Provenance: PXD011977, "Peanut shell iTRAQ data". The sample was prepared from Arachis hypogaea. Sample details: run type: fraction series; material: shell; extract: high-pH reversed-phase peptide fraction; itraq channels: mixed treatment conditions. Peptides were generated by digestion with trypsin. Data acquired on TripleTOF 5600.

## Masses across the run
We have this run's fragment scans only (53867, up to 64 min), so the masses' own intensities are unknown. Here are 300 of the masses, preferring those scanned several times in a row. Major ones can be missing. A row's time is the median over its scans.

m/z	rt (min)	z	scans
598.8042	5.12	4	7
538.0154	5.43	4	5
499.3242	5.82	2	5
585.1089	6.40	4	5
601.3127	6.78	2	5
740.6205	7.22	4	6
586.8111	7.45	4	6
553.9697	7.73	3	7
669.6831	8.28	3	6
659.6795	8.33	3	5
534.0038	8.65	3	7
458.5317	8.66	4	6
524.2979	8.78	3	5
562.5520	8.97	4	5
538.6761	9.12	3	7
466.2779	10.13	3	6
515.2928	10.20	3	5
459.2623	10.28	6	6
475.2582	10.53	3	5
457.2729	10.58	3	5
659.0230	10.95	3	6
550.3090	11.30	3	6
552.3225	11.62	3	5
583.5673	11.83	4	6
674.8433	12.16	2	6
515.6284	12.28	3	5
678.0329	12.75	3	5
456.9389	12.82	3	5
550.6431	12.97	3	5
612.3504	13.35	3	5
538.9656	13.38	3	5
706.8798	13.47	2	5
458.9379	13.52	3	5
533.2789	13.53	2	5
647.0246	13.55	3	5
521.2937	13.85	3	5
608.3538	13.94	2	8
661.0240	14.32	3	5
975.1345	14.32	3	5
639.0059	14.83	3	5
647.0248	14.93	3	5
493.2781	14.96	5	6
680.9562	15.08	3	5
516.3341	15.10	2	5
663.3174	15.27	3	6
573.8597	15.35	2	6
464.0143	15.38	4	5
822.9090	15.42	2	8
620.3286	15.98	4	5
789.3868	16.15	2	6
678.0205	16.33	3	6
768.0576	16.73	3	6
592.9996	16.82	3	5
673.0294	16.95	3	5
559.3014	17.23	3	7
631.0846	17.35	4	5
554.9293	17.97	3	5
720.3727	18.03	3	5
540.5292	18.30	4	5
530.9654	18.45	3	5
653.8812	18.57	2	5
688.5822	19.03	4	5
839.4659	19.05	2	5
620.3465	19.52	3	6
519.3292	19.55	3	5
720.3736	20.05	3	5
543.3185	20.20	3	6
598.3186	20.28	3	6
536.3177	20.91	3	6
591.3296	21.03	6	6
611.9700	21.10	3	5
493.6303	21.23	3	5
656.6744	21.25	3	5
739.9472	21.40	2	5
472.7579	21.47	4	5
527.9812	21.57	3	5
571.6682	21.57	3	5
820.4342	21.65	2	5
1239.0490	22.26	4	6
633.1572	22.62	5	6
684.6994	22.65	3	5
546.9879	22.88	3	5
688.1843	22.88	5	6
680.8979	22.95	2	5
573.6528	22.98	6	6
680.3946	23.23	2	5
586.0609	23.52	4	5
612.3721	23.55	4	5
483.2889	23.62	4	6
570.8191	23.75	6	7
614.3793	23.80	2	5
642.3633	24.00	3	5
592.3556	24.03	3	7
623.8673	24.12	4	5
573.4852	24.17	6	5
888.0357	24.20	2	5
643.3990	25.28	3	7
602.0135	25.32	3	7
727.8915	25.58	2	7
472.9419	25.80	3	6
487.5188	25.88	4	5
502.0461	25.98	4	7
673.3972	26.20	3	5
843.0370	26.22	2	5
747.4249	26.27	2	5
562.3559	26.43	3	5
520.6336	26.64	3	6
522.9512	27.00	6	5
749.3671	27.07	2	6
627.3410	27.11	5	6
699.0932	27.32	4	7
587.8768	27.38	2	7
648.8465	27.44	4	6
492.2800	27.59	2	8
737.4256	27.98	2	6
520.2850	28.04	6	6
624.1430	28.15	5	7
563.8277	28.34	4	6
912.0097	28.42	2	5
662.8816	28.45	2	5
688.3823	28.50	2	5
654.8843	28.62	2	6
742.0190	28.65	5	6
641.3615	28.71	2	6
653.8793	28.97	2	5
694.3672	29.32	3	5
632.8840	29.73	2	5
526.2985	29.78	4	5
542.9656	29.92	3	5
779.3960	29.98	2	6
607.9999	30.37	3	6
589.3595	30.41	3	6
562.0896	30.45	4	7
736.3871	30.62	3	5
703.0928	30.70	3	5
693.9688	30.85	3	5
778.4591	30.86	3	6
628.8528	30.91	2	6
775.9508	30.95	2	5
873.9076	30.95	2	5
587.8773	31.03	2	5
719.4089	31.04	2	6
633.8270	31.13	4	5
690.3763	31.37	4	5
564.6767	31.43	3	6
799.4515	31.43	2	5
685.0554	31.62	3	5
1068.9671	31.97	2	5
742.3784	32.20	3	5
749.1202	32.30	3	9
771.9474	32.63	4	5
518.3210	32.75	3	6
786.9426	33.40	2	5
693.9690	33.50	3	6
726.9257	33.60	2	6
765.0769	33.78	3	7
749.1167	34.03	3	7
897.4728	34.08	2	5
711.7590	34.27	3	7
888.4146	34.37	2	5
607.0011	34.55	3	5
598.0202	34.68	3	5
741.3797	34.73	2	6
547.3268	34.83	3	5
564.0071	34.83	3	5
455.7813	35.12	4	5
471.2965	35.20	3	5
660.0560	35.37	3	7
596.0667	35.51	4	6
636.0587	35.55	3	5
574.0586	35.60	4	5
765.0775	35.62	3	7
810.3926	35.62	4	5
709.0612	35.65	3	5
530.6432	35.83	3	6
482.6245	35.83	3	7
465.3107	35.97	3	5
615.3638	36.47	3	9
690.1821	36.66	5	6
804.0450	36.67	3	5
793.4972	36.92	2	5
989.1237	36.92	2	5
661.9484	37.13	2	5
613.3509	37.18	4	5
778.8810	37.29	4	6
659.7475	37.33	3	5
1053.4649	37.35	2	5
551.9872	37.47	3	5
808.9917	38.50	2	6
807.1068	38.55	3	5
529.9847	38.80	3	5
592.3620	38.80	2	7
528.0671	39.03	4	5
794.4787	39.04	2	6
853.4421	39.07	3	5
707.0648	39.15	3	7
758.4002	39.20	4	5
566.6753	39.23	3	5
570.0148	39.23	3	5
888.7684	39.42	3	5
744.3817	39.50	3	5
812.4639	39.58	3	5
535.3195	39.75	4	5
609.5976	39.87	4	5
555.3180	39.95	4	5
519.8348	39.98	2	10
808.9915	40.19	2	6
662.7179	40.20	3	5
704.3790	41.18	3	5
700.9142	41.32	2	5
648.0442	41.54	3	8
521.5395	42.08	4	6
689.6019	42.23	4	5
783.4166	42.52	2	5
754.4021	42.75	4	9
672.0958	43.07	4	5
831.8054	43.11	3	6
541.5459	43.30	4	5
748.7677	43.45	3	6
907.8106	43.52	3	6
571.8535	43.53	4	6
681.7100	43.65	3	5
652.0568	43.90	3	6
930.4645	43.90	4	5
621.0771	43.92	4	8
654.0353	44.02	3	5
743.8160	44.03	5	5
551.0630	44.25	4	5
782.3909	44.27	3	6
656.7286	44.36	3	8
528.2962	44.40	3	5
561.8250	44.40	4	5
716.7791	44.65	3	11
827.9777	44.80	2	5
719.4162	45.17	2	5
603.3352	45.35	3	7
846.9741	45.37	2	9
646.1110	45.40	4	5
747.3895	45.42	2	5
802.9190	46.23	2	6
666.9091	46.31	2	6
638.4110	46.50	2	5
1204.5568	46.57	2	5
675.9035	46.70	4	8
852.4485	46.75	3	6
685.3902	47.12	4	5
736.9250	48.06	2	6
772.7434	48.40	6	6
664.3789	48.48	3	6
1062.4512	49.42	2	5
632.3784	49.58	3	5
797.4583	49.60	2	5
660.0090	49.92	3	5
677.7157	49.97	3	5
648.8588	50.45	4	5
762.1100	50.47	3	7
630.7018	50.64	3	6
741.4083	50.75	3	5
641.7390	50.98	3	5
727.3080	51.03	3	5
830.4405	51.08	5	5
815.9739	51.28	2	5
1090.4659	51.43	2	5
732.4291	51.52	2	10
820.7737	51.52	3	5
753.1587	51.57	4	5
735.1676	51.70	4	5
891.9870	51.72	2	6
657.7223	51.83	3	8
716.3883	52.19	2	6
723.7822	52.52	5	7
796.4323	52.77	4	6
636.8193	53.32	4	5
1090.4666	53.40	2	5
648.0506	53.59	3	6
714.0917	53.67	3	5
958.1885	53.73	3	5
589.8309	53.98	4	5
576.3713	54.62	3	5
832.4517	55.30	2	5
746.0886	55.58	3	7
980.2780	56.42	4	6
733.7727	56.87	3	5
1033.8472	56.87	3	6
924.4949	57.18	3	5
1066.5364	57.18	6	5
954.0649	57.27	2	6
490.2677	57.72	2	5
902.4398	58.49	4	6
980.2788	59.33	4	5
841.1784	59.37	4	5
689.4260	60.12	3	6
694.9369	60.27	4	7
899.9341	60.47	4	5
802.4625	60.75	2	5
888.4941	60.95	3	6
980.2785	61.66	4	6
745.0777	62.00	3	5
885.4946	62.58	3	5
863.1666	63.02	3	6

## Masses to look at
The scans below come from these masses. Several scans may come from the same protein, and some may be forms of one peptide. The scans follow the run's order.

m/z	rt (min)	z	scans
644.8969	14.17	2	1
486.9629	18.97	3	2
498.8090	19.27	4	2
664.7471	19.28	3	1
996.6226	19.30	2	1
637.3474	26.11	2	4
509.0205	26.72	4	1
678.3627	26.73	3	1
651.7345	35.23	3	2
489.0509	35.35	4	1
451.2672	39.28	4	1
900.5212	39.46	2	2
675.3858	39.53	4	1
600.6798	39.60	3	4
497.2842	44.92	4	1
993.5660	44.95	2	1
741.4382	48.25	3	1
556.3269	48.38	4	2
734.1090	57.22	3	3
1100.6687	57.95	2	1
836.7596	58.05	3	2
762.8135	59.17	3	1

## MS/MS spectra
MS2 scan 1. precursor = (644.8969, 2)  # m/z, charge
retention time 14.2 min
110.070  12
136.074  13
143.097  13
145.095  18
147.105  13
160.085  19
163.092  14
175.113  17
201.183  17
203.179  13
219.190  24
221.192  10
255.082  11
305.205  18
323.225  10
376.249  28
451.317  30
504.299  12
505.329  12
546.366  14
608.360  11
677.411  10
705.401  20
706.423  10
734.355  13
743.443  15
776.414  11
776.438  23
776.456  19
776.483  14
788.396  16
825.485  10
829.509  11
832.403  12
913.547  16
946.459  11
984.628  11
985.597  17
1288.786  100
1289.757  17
Call: [+304.2054]-AAVLSTPAVR, weak
Peak identities: [(743.443, "y7"), (913.547, "y9 +AV"), (376.249, "b1 +[+304.2054]-A"), (825.485, "y8-17"), (829.509, "b6-18"), (1288.786, "prec")]

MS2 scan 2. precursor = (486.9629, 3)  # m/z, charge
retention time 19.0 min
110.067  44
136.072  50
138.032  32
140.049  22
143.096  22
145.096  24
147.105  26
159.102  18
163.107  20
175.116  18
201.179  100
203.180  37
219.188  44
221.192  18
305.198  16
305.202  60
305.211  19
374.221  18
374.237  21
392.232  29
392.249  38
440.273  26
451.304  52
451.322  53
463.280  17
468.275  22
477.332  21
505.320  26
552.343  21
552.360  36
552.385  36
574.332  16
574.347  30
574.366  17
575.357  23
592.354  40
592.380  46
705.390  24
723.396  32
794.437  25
Call: [+304.2054]-SLSMALTK[+304.2054], very strong
Peak identities: [(451.322, "y1 +K[+304.2054]"), (552.360, "y2 +T"), (392.249, "b1 +[+304.2054]-S"), (505.320, "b2 +L"), (592.354, "b3 +S"), (723.396, "b4 +M"), (794.437, "b5 +A"), (574.347, "b3-18"), (705.390, "b4-18"), (477.332, "a2"), (305.211, "tag ion")]

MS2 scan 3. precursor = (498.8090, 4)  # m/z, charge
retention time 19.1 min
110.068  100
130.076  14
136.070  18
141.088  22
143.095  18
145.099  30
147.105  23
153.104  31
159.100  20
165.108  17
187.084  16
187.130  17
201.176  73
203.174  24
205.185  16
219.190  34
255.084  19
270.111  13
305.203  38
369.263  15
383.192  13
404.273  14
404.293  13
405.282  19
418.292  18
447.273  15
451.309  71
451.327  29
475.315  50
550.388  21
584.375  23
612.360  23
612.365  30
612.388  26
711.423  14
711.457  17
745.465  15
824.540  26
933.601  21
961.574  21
Call: [+304.2054]-VAHVLHVPGDIVK[+304.2054], very strong
Peak identities: [(451.327, "y1 +K[+304.2054]"), (550.388, "y2 +V"), (404.273, "b1 +[+304.2054]-V"), (475.315, "b2 +A"), (612.388, "b3 +H"), (711.457, "b4 +V"), (824.540, "b5 +L"), (961.574, "b6 +H"), (584.375, "a3"), (933.601, "a6"), (270.111, "internal-PGD"), (447.273, "internal-LHVP")]

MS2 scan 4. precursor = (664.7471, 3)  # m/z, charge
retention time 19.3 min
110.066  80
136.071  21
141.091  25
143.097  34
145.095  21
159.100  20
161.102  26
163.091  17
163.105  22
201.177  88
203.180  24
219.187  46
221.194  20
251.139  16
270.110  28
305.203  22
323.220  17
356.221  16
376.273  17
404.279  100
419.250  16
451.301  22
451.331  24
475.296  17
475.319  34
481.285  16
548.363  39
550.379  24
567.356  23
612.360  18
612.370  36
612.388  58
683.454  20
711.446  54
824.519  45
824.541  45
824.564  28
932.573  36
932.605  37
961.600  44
Same neutral mass as scan 3, at another charge and at about the same time. Shared peaks include that scan's b1, b2, b4 and y2.
Call: [+304.2054]-VAHVLHVPGDIVK[+304.2054], very strong
Peak identities: [(550.379, "y2 +VK[+304.2054]"), (932.573, "y6"), (404.279, "b1 +[+304.2054]-V"), (475.319, "b2 +A"), (612.370, "b3 +H"), (711.446, "b4 +V"), (356.221, "b4(2+)"), (824.519, "b5 +L"), (961.600, "b6 +H")]

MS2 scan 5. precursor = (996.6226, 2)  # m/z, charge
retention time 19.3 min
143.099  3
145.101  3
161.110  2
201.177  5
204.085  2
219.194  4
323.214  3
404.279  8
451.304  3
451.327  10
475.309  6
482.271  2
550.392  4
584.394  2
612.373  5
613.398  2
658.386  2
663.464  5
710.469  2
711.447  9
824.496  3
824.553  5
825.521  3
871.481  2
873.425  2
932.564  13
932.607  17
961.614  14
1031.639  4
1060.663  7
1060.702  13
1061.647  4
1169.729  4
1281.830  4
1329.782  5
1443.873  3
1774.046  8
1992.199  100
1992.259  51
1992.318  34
The same neutral mass as scan 4, in a different charge state and at about the same time. The peaks in common include that scan's b1, b2, b3, b4, y2 and y6.
Call: [+304.2054]-VAHVLHVPGDIVK[+304.2054], very strong
Peak identities: [(451.327, "y1 +K[+304.2054]"), (550.392, "y2 +V"), (663.464, "y3 +I"), (932.564, "y6 +PGD"), (1031.639, "y7 +V"), (404.279, "b1 +[+304.2054]-V"), (475.309, "b2 +A"), (612.373, "b3 +H"), (711.447, "b4 +V"), (1060.663, "b7 +LHV"), (1329.782, "b10 +PGD")]

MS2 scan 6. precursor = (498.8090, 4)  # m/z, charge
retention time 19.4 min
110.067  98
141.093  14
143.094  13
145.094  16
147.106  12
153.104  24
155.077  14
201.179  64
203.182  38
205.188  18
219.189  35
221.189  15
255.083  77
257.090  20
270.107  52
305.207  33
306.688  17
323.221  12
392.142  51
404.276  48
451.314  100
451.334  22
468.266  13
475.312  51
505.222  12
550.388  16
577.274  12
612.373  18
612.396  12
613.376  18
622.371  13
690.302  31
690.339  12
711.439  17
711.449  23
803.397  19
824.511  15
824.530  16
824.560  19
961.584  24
Same precursor as scan 3 and at about the same time. Shared peaks include scan 3's b1, b2, b4, b5, b6 and y2.
Call: [+304.2054]-VAHVLHVPGDIVK[+304.2054], very strong
Peak identities: [(451.314, "y1 +K[+304.2054]"), (550.388, "y2 +V"), (404.276, "b1 +[+304.2054]-V"), (475.312, "b2 +A"), (612.373, "b3 +H"), (306.688, "b3(2+)"), (711.449, "b4 +V"), (824.530, "b5 +L"), (961.584, "b6 +H"), (270.107, "internal-PGD")]

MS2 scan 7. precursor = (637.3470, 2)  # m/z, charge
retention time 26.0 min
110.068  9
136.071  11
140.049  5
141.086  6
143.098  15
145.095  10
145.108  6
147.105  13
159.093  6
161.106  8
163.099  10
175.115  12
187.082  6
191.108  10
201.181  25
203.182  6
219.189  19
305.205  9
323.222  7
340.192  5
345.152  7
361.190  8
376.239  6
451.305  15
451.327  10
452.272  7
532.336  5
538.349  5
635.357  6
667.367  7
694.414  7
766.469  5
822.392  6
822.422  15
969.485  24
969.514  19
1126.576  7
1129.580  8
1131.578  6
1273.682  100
Call: [+304.2054]-FSQVFGER, strong
Peak identities: [(361.190, "y3 +GER"), (822.422, "y7"), (452.272, "b1 +[+304.2054]-F"), (667.367, "b3 +SQ"), (1273.682, "prec")]

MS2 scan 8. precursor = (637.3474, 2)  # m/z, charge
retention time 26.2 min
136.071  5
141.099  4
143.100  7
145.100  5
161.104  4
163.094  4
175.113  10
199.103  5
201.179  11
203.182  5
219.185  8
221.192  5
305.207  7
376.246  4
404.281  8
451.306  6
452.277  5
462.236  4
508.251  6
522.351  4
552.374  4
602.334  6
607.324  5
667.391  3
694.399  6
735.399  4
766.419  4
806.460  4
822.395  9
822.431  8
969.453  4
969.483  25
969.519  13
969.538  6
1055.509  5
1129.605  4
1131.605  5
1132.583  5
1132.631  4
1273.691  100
Call: [+304.2054]-FSQVFGER, strong
Peak identities: [(508.251, "y4"), (607.324, "y5 +V"), (822.395, "y7 +SQ"), (452.277, "b1 +[+304.2054]-F"), (1273.691, "prec")]

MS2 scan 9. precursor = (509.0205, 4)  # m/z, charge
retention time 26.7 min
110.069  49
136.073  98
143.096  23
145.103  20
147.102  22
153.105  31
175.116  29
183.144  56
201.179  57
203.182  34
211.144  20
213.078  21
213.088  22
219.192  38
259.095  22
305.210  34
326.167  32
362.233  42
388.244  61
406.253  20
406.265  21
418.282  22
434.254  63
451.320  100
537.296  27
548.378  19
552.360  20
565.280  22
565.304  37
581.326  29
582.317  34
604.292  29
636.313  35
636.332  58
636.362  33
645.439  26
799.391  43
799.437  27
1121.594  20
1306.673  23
Call: [+304.2054]-EMAYIPLDEDTK[+304.2054], very strong
Peak identities: [(451.320, "y1 +K[+304.2054]"), (552.360, "y2 +T"), (1121.594, "y7"), (434.254, "b1 +[+304.2054]-E"), (565.304, "b2 +M"), (636.332, "b3 +A"), (799.391, "b4 +Y"), (406.265, "a1"), (537.296, "a2"), (326.167, "internal-PLD"), (136.073, "imm. Y"), (305.210, "tag ion")]

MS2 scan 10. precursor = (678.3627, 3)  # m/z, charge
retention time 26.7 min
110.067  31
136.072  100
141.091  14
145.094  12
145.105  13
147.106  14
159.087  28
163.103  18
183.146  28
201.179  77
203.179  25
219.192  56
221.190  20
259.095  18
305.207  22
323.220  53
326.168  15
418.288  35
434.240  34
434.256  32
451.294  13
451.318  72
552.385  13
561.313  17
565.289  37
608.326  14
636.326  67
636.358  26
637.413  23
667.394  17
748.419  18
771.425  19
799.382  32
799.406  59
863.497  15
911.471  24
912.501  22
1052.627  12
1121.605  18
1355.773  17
Same neutral mass as scan 9, at another charge and at about the same time. Recurring here: that scan's b1, b3, b4, y1 and y7.
Call: [+304.2054]-EMAYIPLDEDTK[+304.2054], very strong
Peak identities: [(451.318, "y1 +K[+304.2054]"), (667.394, "y3 +DT"), (911.471, "y5 +DE"), (1121.605, "y7 +PL"), (561.313, "y7(2+)"), (434.256, "b1 +[+304.2054]-E"), (565.289, "b2 +M"), (636.326, "b3 +A"), (799.406, "b4 +Y"), (608.326, "a3")]

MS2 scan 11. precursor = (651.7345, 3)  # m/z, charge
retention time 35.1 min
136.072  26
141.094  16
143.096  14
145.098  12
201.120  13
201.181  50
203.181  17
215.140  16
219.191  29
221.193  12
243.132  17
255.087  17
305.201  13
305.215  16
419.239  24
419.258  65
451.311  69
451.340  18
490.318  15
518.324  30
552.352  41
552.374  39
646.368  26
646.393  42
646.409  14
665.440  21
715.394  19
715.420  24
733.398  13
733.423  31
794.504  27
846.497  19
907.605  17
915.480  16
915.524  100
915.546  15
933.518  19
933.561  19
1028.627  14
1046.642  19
Call: [+304.2054]-NVQSLSILEITK[+304.2054], very strong
Peak identities: [(451.311, "y1 +K[+304.2054]"), (552.374, "y2 +T"), (665.440, "y3 +I"), (794.504, "y4 +E"), (419.258, "b1 +[+304.2054]-N"), (518.324, "b2 +V"), (646.393, "b3 +Q"), (733.423, "b4 +S"), (846.497, "b5 +L"), (933.518, "b6 +S"), (715.394, "b4-18"), (915.524, "b6-18"), (215.140, "internal-IT"), (243.132, "internal-LE"), (305.215, "tag ion")]

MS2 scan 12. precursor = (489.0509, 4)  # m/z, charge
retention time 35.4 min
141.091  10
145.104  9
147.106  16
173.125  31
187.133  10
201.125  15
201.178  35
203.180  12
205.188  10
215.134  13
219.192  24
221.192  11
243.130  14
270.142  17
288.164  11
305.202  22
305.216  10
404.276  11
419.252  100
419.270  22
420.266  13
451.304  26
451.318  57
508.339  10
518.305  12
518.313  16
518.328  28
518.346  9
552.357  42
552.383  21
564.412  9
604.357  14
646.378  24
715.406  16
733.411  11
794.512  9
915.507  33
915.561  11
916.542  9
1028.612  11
The same neutral mass as scan 11, at another charge and at about the same time. The peaks in common include scan 11's b1, b2, b3, b4 and y1.
Call: [+304.2054]-NVQSLSILEITK[+304.2054], very strong
Peak identities: [(451.318, "y1 +K[+304.2054]"), (552.357, "y2 +T"), (419.252, "b1 +[+304.2054]-N"), (518.328, "b2 +V"), (646.378, "b3 +Q"), (733.411, "b4 +S"), (715.406, "b4-18"), (915.507, "b6-18"), (1028.612, "b7-18"), (243.130, "internal-LE")]

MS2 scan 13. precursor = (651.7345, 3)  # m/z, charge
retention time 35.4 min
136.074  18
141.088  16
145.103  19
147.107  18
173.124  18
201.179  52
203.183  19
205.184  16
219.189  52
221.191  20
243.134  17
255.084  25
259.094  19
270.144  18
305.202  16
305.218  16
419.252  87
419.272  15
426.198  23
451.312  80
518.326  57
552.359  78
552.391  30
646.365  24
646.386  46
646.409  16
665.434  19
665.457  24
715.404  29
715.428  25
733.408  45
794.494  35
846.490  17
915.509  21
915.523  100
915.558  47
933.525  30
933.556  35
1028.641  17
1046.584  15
Same precursor as scan 11 and at about the same time. The peaks in common include that scan's b1, b2, b3, b4, b5, b6, y1 and y4.
Call: [+304.2054]-NVQSLSILEITK[+304.2054], very strong
Peak identities: [(451.312, "y1 +K[+304.2054]"), (552.359, "y2 +T"), (665.457, "y3 +I"), (794.494, "y4 +E"), (419.252, "b1 +[+304.2054]-N"), (518.326, "b2 +V"), (646.386, "b3 +Q"), (733.408, "b4 +S"), (846.490, "b5 +L"), (933.525, "b6 +S"), (715.404, "b4-18"), (915.523, "b6-18"), (243.134, "internal-LE")]

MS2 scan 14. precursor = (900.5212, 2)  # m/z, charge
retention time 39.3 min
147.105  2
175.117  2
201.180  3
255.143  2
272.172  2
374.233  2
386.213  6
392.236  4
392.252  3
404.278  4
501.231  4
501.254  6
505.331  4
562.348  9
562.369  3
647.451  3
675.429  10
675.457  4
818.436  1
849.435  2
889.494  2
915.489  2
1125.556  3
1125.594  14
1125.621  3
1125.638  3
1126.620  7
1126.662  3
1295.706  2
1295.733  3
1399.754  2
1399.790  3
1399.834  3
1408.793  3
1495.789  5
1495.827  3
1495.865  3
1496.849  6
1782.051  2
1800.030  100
Call: [+304.2054]-SLGIPLSVLDDNPR, very strong
Peak identities: [(175.117, "y1 +R"), (272.172, "y2 +P"), (386.213, "y3 +N"), (1125.594, "y10"), (1295.706, "y12 +GI"), (1408.793, "y13 +L"), (392.252, "b1 +[+304.2054]-S"), (505.331, "b2 +L"), (562.348, "b3 +G"), (675.429, "b4 +I"), (255.143, "y2-17"), (1800.030, "prec")]

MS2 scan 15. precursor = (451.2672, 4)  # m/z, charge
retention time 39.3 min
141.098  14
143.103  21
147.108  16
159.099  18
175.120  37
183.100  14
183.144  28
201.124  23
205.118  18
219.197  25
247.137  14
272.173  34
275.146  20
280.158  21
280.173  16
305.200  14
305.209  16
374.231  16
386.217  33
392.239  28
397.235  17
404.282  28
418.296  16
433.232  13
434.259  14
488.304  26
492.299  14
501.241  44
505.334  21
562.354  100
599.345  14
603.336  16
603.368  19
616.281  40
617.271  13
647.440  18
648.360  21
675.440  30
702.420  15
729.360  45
Call: [+304.2054]-SLGIPLSVLDDNPR with an M+2 precursor, very strong
Peak identities: [(175.120, "y1 +R"), (272.173, "y2 +P"), (386.217, "y3 +N"), (501.241, "y4 +D"), (616.281, "y5 +D"), (729.360, "y6 +L"), (648.360, "y12(2+)"), (392.239, "b1 +[+304.2054]-S"), (505.334, "b2 +L"), (562.354, "b3 +G"), (675.440, "b4 +I"), (647.440, "a4"), (201.124, "internal-LS")]

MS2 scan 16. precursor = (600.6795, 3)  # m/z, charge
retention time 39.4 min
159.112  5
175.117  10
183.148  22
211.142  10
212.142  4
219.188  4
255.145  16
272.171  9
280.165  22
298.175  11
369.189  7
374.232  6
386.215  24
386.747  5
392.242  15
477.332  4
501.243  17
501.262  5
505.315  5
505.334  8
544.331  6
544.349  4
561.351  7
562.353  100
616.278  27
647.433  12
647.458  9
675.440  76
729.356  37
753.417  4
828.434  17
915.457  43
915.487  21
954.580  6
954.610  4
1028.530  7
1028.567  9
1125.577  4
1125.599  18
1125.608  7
The same neutral mass as scan 14, at another charge and at about the same time. Shared peaks include scan 14's b1, b2, b3, b4, y1, y2, y3 and y10.
Call: [+304.2054]-SLGIPLSVLDDNPR, very strong
Peak identities: [(175.117, "y1 +R"), (272.171, "y2 +P"), (386.215, "y3 +N"), (501.243, "y4 +D"), (616.278, "y5 +D"), (729.356, "y6 +L"), (828.434, "y7 +V"), (915.457, "y8 +S"), (1028.530, "y9 +L"), (1125.599, "y10 +P"), (392.242, "b1 +[+304.2054]-S"), (505.334, "b2 +L"), (562.353, "b3 +G"), (675.440, "b4 +I"), (255.145, "y2-17"), (369.189, "y3-17"), (544.331, "b3-18"), (954.580, "b7-18"), (477.332, "a2"), (280.165, "internal-PLS-18"), (298.175, "internal-PLS")]

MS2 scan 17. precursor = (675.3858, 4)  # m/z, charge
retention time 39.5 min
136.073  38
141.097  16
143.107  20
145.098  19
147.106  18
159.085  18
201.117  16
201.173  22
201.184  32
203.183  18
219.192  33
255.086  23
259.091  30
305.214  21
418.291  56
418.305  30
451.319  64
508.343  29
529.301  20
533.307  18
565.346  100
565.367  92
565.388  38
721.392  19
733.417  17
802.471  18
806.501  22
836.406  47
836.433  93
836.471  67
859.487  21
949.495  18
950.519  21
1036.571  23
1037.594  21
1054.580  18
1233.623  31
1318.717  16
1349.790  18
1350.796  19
Call: [+304.2054]-LTSDDISGGTITLSNIGAIGGK[+304.2054], strong
Peak identities: [(451.319, "y1 +K[+304.2054]"), (508.343, "y2 +G"), (565.367, "y3 +G"), (806.501, "y6 +GAI"), (418.291, "b1 +[+304.2054]-L"), (721.392, "b4 +TSD"), (836.433, "b5 +D"), (1233.623, "b10-18"), (305.214, "tag ion")]

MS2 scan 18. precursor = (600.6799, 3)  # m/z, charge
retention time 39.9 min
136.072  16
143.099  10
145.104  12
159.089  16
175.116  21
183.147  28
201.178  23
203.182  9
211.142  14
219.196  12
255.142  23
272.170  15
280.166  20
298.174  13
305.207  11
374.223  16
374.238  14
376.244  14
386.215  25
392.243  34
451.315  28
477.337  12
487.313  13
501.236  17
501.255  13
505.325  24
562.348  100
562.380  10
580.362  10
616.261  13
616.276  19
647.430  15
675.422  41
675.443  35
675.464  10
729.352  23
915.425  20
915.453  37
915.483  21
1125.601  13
The same precursor as scan 16 and at about the same time. Recurring here: scan 16's y1, y2, y3, y4, y5, y6, y8 and y10.
Call: [+304.2054]-SLGIPLSVLDDNPR, very strong
Peak identities: [(175.116, "y1 +R"), (272.170, "y2 +P"), (386.215, "y3 +N"), (501.236, "y4 +D"), (616.276, "y5 +D"), (729.352, "y6 +L"), (915.453, "y8 +SV"), (1125.601, "y10 +PL"), (392.243, "b1 +[+304.2054]-S"), (505.325, "b2 +L"), (562.348, "b3 +G"), (675.443, "b4 +I"), (255.142, "y2-17"), (487.313, "b2-18"), (477.337, "a2"), (183.147, "internal-IP-28"), (211.142, "internal-IP"), (280.166, "internal-PLS-18"), (298.174, "internal-PLS")]

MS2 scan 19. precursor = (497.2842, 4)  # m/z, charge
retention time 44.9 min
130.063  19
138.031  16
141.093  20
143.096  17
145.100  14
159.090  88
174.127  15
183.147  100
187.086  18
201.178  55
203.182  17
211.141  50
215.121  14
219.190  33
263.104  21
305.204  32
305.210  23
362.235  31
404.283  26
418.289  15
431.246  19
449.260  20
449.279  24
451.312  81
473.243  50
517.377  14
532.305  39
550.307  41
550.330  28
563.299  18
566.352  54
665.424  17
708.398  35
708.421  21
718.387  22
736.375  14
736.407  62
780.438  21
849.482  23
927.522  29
Call: [+304.2054]-GSTWIPIFDVDK[+304.2054], very strong
Peak identities: [(451.312, "y1 +K[+304.2054]"), (566.352, "y2 +D"), (665.424, "y3 +V"), (780.438, "y4 +D"), (927.522, "y5 +F"), (362.235, "b1 +[+304.2054]-G"), (449.260, "b2 +S"), (550.307, "b3 +T"), (736.407, "b4 +W"), (849.482, "b5 +I"), (532.305, "b3-18"), (718.387, "b4-18"), (708.398, "a4"), (263.104, "internal-FD"), (473.243, "internal-PIFD"), (159.090, "imm. W")]

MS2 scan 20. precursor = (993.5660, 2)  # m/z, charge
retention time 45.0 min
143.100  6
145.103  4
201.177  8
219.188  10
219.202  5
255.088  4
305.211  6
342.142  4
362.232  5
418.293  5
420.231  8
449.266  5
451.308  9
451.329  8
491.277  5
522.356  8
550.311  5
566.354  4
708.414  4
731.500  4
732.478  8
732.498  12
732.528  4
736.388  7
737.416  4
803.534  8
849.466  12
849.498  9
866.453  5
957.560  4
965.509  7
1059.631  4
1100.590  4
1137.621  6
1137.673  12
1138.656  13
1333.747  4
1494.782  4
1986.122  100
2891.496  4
Same neutral mass as scan 19, at another charge and at about the same time. Shared peaks include that scan's b1, b2, b3, b5, y1 and y2.
Call: [+304.2054]-GSTWIPIFDVDK[+304.2054], strong
Peak identities: [(451.308, "y1 +K[+304.2054]"), (566.354, "y2 +D"), (1137.621, "y7"), (362.232, "b1 +[+304.2054]-G"), (449.266, "b2 +S"), (550.311, "b3 +T"), (736.388, "b4 +W"), (849.466, "b5 +I"), (1059.631, "b7 +PI"), (305.211, "tag ion")]

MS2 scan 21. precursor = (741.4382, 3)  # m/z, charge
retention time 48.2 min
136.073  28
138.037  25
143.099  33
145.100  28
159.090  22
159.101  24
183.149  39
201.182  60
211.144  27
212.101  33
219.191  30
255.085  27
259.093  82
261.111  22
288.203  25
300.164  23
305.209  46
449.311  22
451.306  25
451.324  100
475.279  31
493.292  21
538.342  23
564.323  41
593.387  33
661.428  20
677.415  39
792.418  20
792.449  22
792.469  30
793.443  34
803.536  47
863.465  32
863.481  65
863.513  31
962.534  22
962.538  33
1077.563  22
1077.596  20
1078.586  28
Call: [+304.2054]-TSALDAVDAALSPLAAK[+304.2054], very strong
Peak identities: [(451.324, "y1 +K[+304.2054]"), (593.387, "y3 +AA"), (803.536, "y5 +PL"), (493.292, "b2 +[+304.2054]-TS"), (564.323, "b3 +A"), (677.415, "b4 +L"), (792.449, "b5 +D"), (863.481, "b6 +A"), (962.538, "b7 +V"), (1077.563, "b8 +D"), (475.279, "b2-18")]

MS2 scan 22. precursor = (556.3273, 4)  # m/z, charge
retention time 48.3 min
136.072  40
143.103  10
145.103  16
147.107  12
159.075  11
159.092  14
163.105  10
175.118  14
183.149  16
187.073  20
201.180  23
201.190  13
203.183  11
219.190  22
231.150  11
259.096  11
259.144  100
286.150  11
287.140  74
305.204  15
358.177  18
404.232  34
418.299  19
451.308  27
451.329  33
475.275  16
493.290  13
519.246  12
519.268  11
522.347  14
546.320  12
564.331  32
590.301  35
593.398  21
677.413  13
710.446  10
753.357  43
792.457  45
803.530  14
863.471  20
Same neutral mass as scan 21, at another charge and at about the same time. Shared peaks include scan 21's b2, b3, b4, b6, y3 and y5.
Call: [+304.2054]-TSALDAVDAALSPLAAK[+304.2054], strong
Peak identities: [(522.347, "y2 +AK[+304.2054]"), (593.398, "y3 +A"), (803.530, "y5 +PL"), (493.290, "b2 +[+304.2054]-TS"), (564.331, "b3 +A"), (677.413, "b4 +L"), (863.471, "b6 +DA"), (475.275, "b2-18"), (546.320, "b3-18")]

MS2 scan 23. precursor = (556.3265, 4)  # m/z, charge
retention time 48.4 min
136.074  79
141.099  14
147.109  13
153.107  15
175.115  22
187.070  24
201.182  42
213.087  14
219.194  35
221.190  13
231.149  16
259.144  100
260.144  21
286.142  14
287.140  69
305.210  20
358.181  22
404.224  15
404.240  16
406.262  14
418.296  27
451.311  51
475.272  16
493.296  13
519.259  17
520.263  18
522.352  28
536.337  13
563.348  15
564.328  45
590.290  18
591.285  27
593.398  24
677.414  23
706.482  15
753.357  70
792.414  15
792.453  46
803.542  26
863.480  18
Same precursor as scan 22 and at about the same time. The peaks in common include scan 22's b2, b3, b4, b6, y2, y3 and y5.
Call: [+304.2054]-TSALDAVDAALSPLAAK[+304.2054], very strong
Peak identities: [(451.311, "y1 +K[+304.2054]"), (522.352, "y2 +A"), (593.398, "y3 +A"), (706.482, "y4 +L"), (803.542, "y5 +P"), (406.262, "b1 +[+304.2054]-T"), (493.296, "b2 +S"), (564.328, "b3 +A"), (677.414, "b4 +L"), (792.453, "b5 +D"), (863.480, "b6 +A"), (536.337, "a3"), (286.142, "internal-DAV")]

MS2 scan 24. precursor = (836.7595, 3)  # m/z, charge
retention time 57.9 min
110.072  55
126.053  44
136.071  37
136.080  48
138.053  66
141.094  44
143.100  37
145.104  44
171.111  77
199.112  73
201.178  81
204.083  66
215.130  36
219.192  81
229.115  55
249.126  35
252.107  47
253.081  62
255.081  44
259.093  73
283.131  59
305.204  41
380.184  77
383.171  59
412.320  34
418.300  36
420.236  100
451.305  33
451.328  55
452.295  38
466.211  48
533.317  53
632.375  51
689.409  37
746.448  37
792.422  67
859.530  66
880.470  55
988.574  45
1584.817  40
Call: [+304.2054]-DIVGGLESWAHNVDPSFPTY, strong
Peak identities: [(283.131, "y2 +TY"), (380.184, "y3 +P"), (420.236, "b1 +[+304.2054]-D"), (533.317, "b2 +I"), (689.409, "b4 +VG"), (746.448, "b5 +G"), (859.530, "b6 +L"), (988.574, "b7 +E"), (792.422, "b12(2+)"), (466.211, "internal-HNVD"), (110.072, "imm. H")]

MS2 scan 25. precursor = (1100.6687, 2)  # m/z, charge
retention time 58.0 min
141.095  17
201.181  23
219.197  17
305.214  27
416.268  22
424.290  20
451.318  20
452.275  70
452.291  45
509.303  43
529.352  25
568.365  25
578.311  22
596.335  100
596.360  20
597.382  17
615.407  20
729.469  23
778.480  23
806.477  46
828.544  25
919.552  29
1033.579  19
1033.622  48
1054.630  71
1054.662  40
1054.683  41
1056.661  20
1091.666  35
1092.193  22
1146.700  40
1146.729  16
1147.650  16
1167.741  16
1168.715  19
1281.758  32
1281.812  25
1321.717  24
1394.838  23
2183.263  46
Call: [+304.2054]-FGSPLLNLPEVSIIAIGR, very strong
Peak identities: [(416.268, "y4"), (529.352, "y5 +I"), (729.469, "y7 +SI"), (828.544, "y8 +V"), (1054.630, "y10 +PE"), (1281.758, "y12 +NL"), (1394.838, "y13 +L"), (452.275, "b1 +[+304.2054]-F"), (509.303, "b2 +G"), (596.335, "b3 +S"), (806.477, "b5 +PL"), (919.552, "b6 +L"), (1033.579, "b7 +N"), (1146.700, "b8 +L"), (424.290, "a1"), (778.480, "a5"), (1091.666, "prec-18(2+)"), (305.214, "tag ion")]

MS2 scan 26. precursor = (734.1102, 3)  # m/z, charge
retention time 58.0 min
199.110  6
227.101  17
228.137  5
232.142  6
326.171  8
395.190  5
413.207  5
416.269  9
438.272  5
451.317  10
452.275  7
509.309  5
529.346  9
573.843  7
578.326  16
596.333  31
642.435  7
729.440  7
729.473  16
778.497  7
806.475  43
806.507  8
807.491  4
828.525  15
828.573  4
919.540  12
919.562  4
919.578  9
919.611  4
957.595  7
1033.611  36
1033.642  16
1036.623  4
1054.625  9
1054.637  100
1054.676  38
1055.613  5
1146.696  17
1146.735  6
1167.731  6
The same neutral mass as scan 25, in a different charge state and at about the same time. Recurring here: that scan's b5, b6, b8, y4, y5, y7, y8 and y10.
Call: [+304.2054]-FGSPLLNLPEVSIIAIGR, very strong
Peak identities: [(232.142, "y2 +GR"), (416.269, "y4 +AI"), (529.346, "y5 +I"), (642.435, "y6 +I"), (729.473, "y7 +S"), (828.525, "y8 +V"), (957.595, "y9 +E"), (1054.625, "y10 +P"), (1167.731, "y11 +L"), (452.275, "b1 +[+304.2054]-F"), (509.309, "b2 +G"), (596.333, "b3 +S"), (806.475, "b5 +PL"), (919.562, "b6 +L"), (1033.611, "b7 +N"), (1146.696, "b8 +L"), (1036.623, "y10-18"), (578.326, "b3-18"), (228.137, "internal-LN"), (326.171, "internal-PEV"), (413.207, "internal-PEVS"), (438.272, "internal-PLLN")]

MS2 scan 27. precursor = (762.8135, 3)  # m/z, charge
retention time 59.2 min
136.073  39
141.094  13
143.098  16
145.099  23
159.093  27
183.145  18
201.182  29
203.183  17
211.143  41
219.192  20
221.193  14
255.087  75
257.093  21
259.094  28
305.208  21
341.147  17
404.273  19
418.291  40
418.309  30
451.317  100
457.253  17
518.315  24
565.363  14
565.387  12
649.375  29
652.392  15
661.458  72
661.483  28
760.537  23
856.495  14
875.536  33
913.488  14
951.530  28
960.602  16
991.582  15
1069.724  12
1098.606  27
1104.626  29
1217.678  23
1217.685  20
Call: [+304.2054]-VNMILDNLPLVVPIK[+304.2054], very strong
Peak identities: [(451.317, "y1 +K[+304.2054]"), (661.458, "y3 +PI"), (760.537, "y4 +V"), (1069.724, "y7 +PLV"), (404.273, "b1 +[+304.2054]-V"), (518.315, "b2 +N"), (649.375, "b3 +M"), (875.536, "b5 +IL"), (1217.685, "b8 +DNL")]

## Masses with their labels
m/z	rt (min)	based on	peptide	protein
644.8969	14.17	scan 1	[+304.2054]-AAVLSTPAVR (uncertain)	Dihydrolipoamide acetyltransferase component of pyruvate dehydrogenase complex (A0A445AWR5), if the peptide is right
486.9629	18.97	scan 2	[+304.2054]-SLSMALTK[+304.2054]	Dihydrolipoamide acetyltransferase component of pyruvate dehydrogenase complex (A0A445AWR5)
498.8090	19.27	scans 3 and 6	[+304.2054]-VAHVLHVPGDIVK[+304.2054]	Dihydrolipoamide acetyltransferase component of pyruvate dehydrogenase complex (A0A445AWR5)
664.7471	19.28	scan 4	[+304.2054]-VAHVLHVPGDIVK[+304.2054]	Dihydrolipoamide acetyltransferase component of pyruvate dehydrogenase complex (A0A445AWR5)
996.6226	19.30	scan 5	[+304.2054]-VAHVLHVPGDIVK[+304.2054]	Dihydrolipoamide acetyltransferase component of pyruvate dehydrogenase complex (A0A445AWR5)
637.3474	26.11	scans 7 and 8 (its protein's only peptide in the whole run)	[+304.2054]-FSQVFGER	Serine/threonine-protein phosphatase 2A 55 kDa regulatory subunit B (A0A444XD35) (rests on one peptide)
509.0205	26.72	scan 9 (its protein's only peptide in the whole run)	[+304.2054]-EMAYIPLDEDTK[+304.2054]	ADP,ATP carrier protein (A0A444XC33) (rests on one peptide)
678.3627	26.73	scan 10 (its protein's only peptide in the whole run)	[+304.2054]-EMAYIPLDEDTK[+304.2054]	ADP,ATP carrier protein (A0A444XC33) (rests on one peptide)
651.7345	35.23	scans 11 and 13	[+304.2054]-NVQSLSILEITK[+304.2054]	Dihydrolipoamide acetyltransferase component of pyruvate dehydrogenase complex (A0A445AWR5)
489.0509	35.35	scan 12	[+304.2054]-NVQSLSILEITK[+304.2054]	Dihydrolipoamide acetyltransferase component of pyruvate dehydrogenase complex (A0A445AWR5)
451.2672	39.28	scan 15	[+304.2054]-SLGIPLSVLDDNPR with an M+2 precursor	ribose-5-phosphate isomerase (A0A445CNX2)
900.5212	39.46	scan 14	[+304.2054]-SLGIPLSVLDDNPR	ribose-5-phosphate isomerase (A0A445CNX2)
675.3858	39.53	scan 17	[+304.2054]-LTSDDISGGTITLSNIGAIGGK[+304.2054]	a variant or close relative of Dihydrolipoamide acetyltransferase component of pyruvate dehydrogenase complex (A0A445AWR5)
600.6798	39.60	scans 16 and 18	[+304.2054]-SLGIPLSVLDDNPR	ribose-5-phosphate isomerase (A0A445CNX2)
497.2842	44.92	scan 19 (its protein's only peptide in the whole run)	[+304.2054]-GSTWIPIFDVDK[+304.2054]	Rhodanese domain-containing protein (A0A445AAJ8) (rests on one peptide)
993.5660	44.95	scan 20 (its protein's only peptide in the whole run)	[+304.2054]-GSTWIPIFDVDK[+304.2054]	Rhodanese domain-containing protein (A0A445AAJ8) (rests on one peptide)
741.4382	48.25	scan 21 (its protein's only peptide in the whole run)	[+304.2054]-TSALDAVDAALSPLAAK[+304.2054]	NADPH--cytochrome P450 reductase (A0A445C920) (rests on one peptide)
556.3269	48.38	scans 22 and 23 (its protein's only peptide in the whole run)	[+304.2054]-TSALDAVDAALSPLAAK[+304.2054]	NADPH--cytochrome P450 reductase (A0A445C920) (rests on one peptide)
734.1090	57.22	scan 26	[+304.2054]-FGSPLLNLPEVSIIAIGR	Dihydrolipoamide acetyltransferase component of pyruvate dehydrogenase complex (A0A445AWR5)
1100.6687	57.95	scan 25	[+304.2054]-FGSPLLNLPEVSIIAIGR	Dihydrolipoamide acetyltransferase component of pyruvate dehydrogenase complex (A0A445AWR5)
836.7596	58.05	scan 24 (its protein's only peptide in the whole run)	[+304.2054]-DIVGGLESWAHNVDPSFPTY	MOCS3 (rests on one peptide)
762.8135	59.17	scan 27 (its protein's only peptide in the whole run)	[+304.2054]-VNMILDNLPLVVPIK[+304.2054]	Transmembrane 9 superfamily member (A0A444X5Y2) (rests on one peptide)

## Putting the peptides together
- Scans 2, 3, 4, 5, 6, 11, 12, 13, 17, 25 and 26: 5 peptides of Dihydrolipoamide acetyltransferase component of pyruvate dehydrogenase complex (Ahy_B01g055632, A0A445AWR5) or of its close relatives. Scan 1 may belong here too.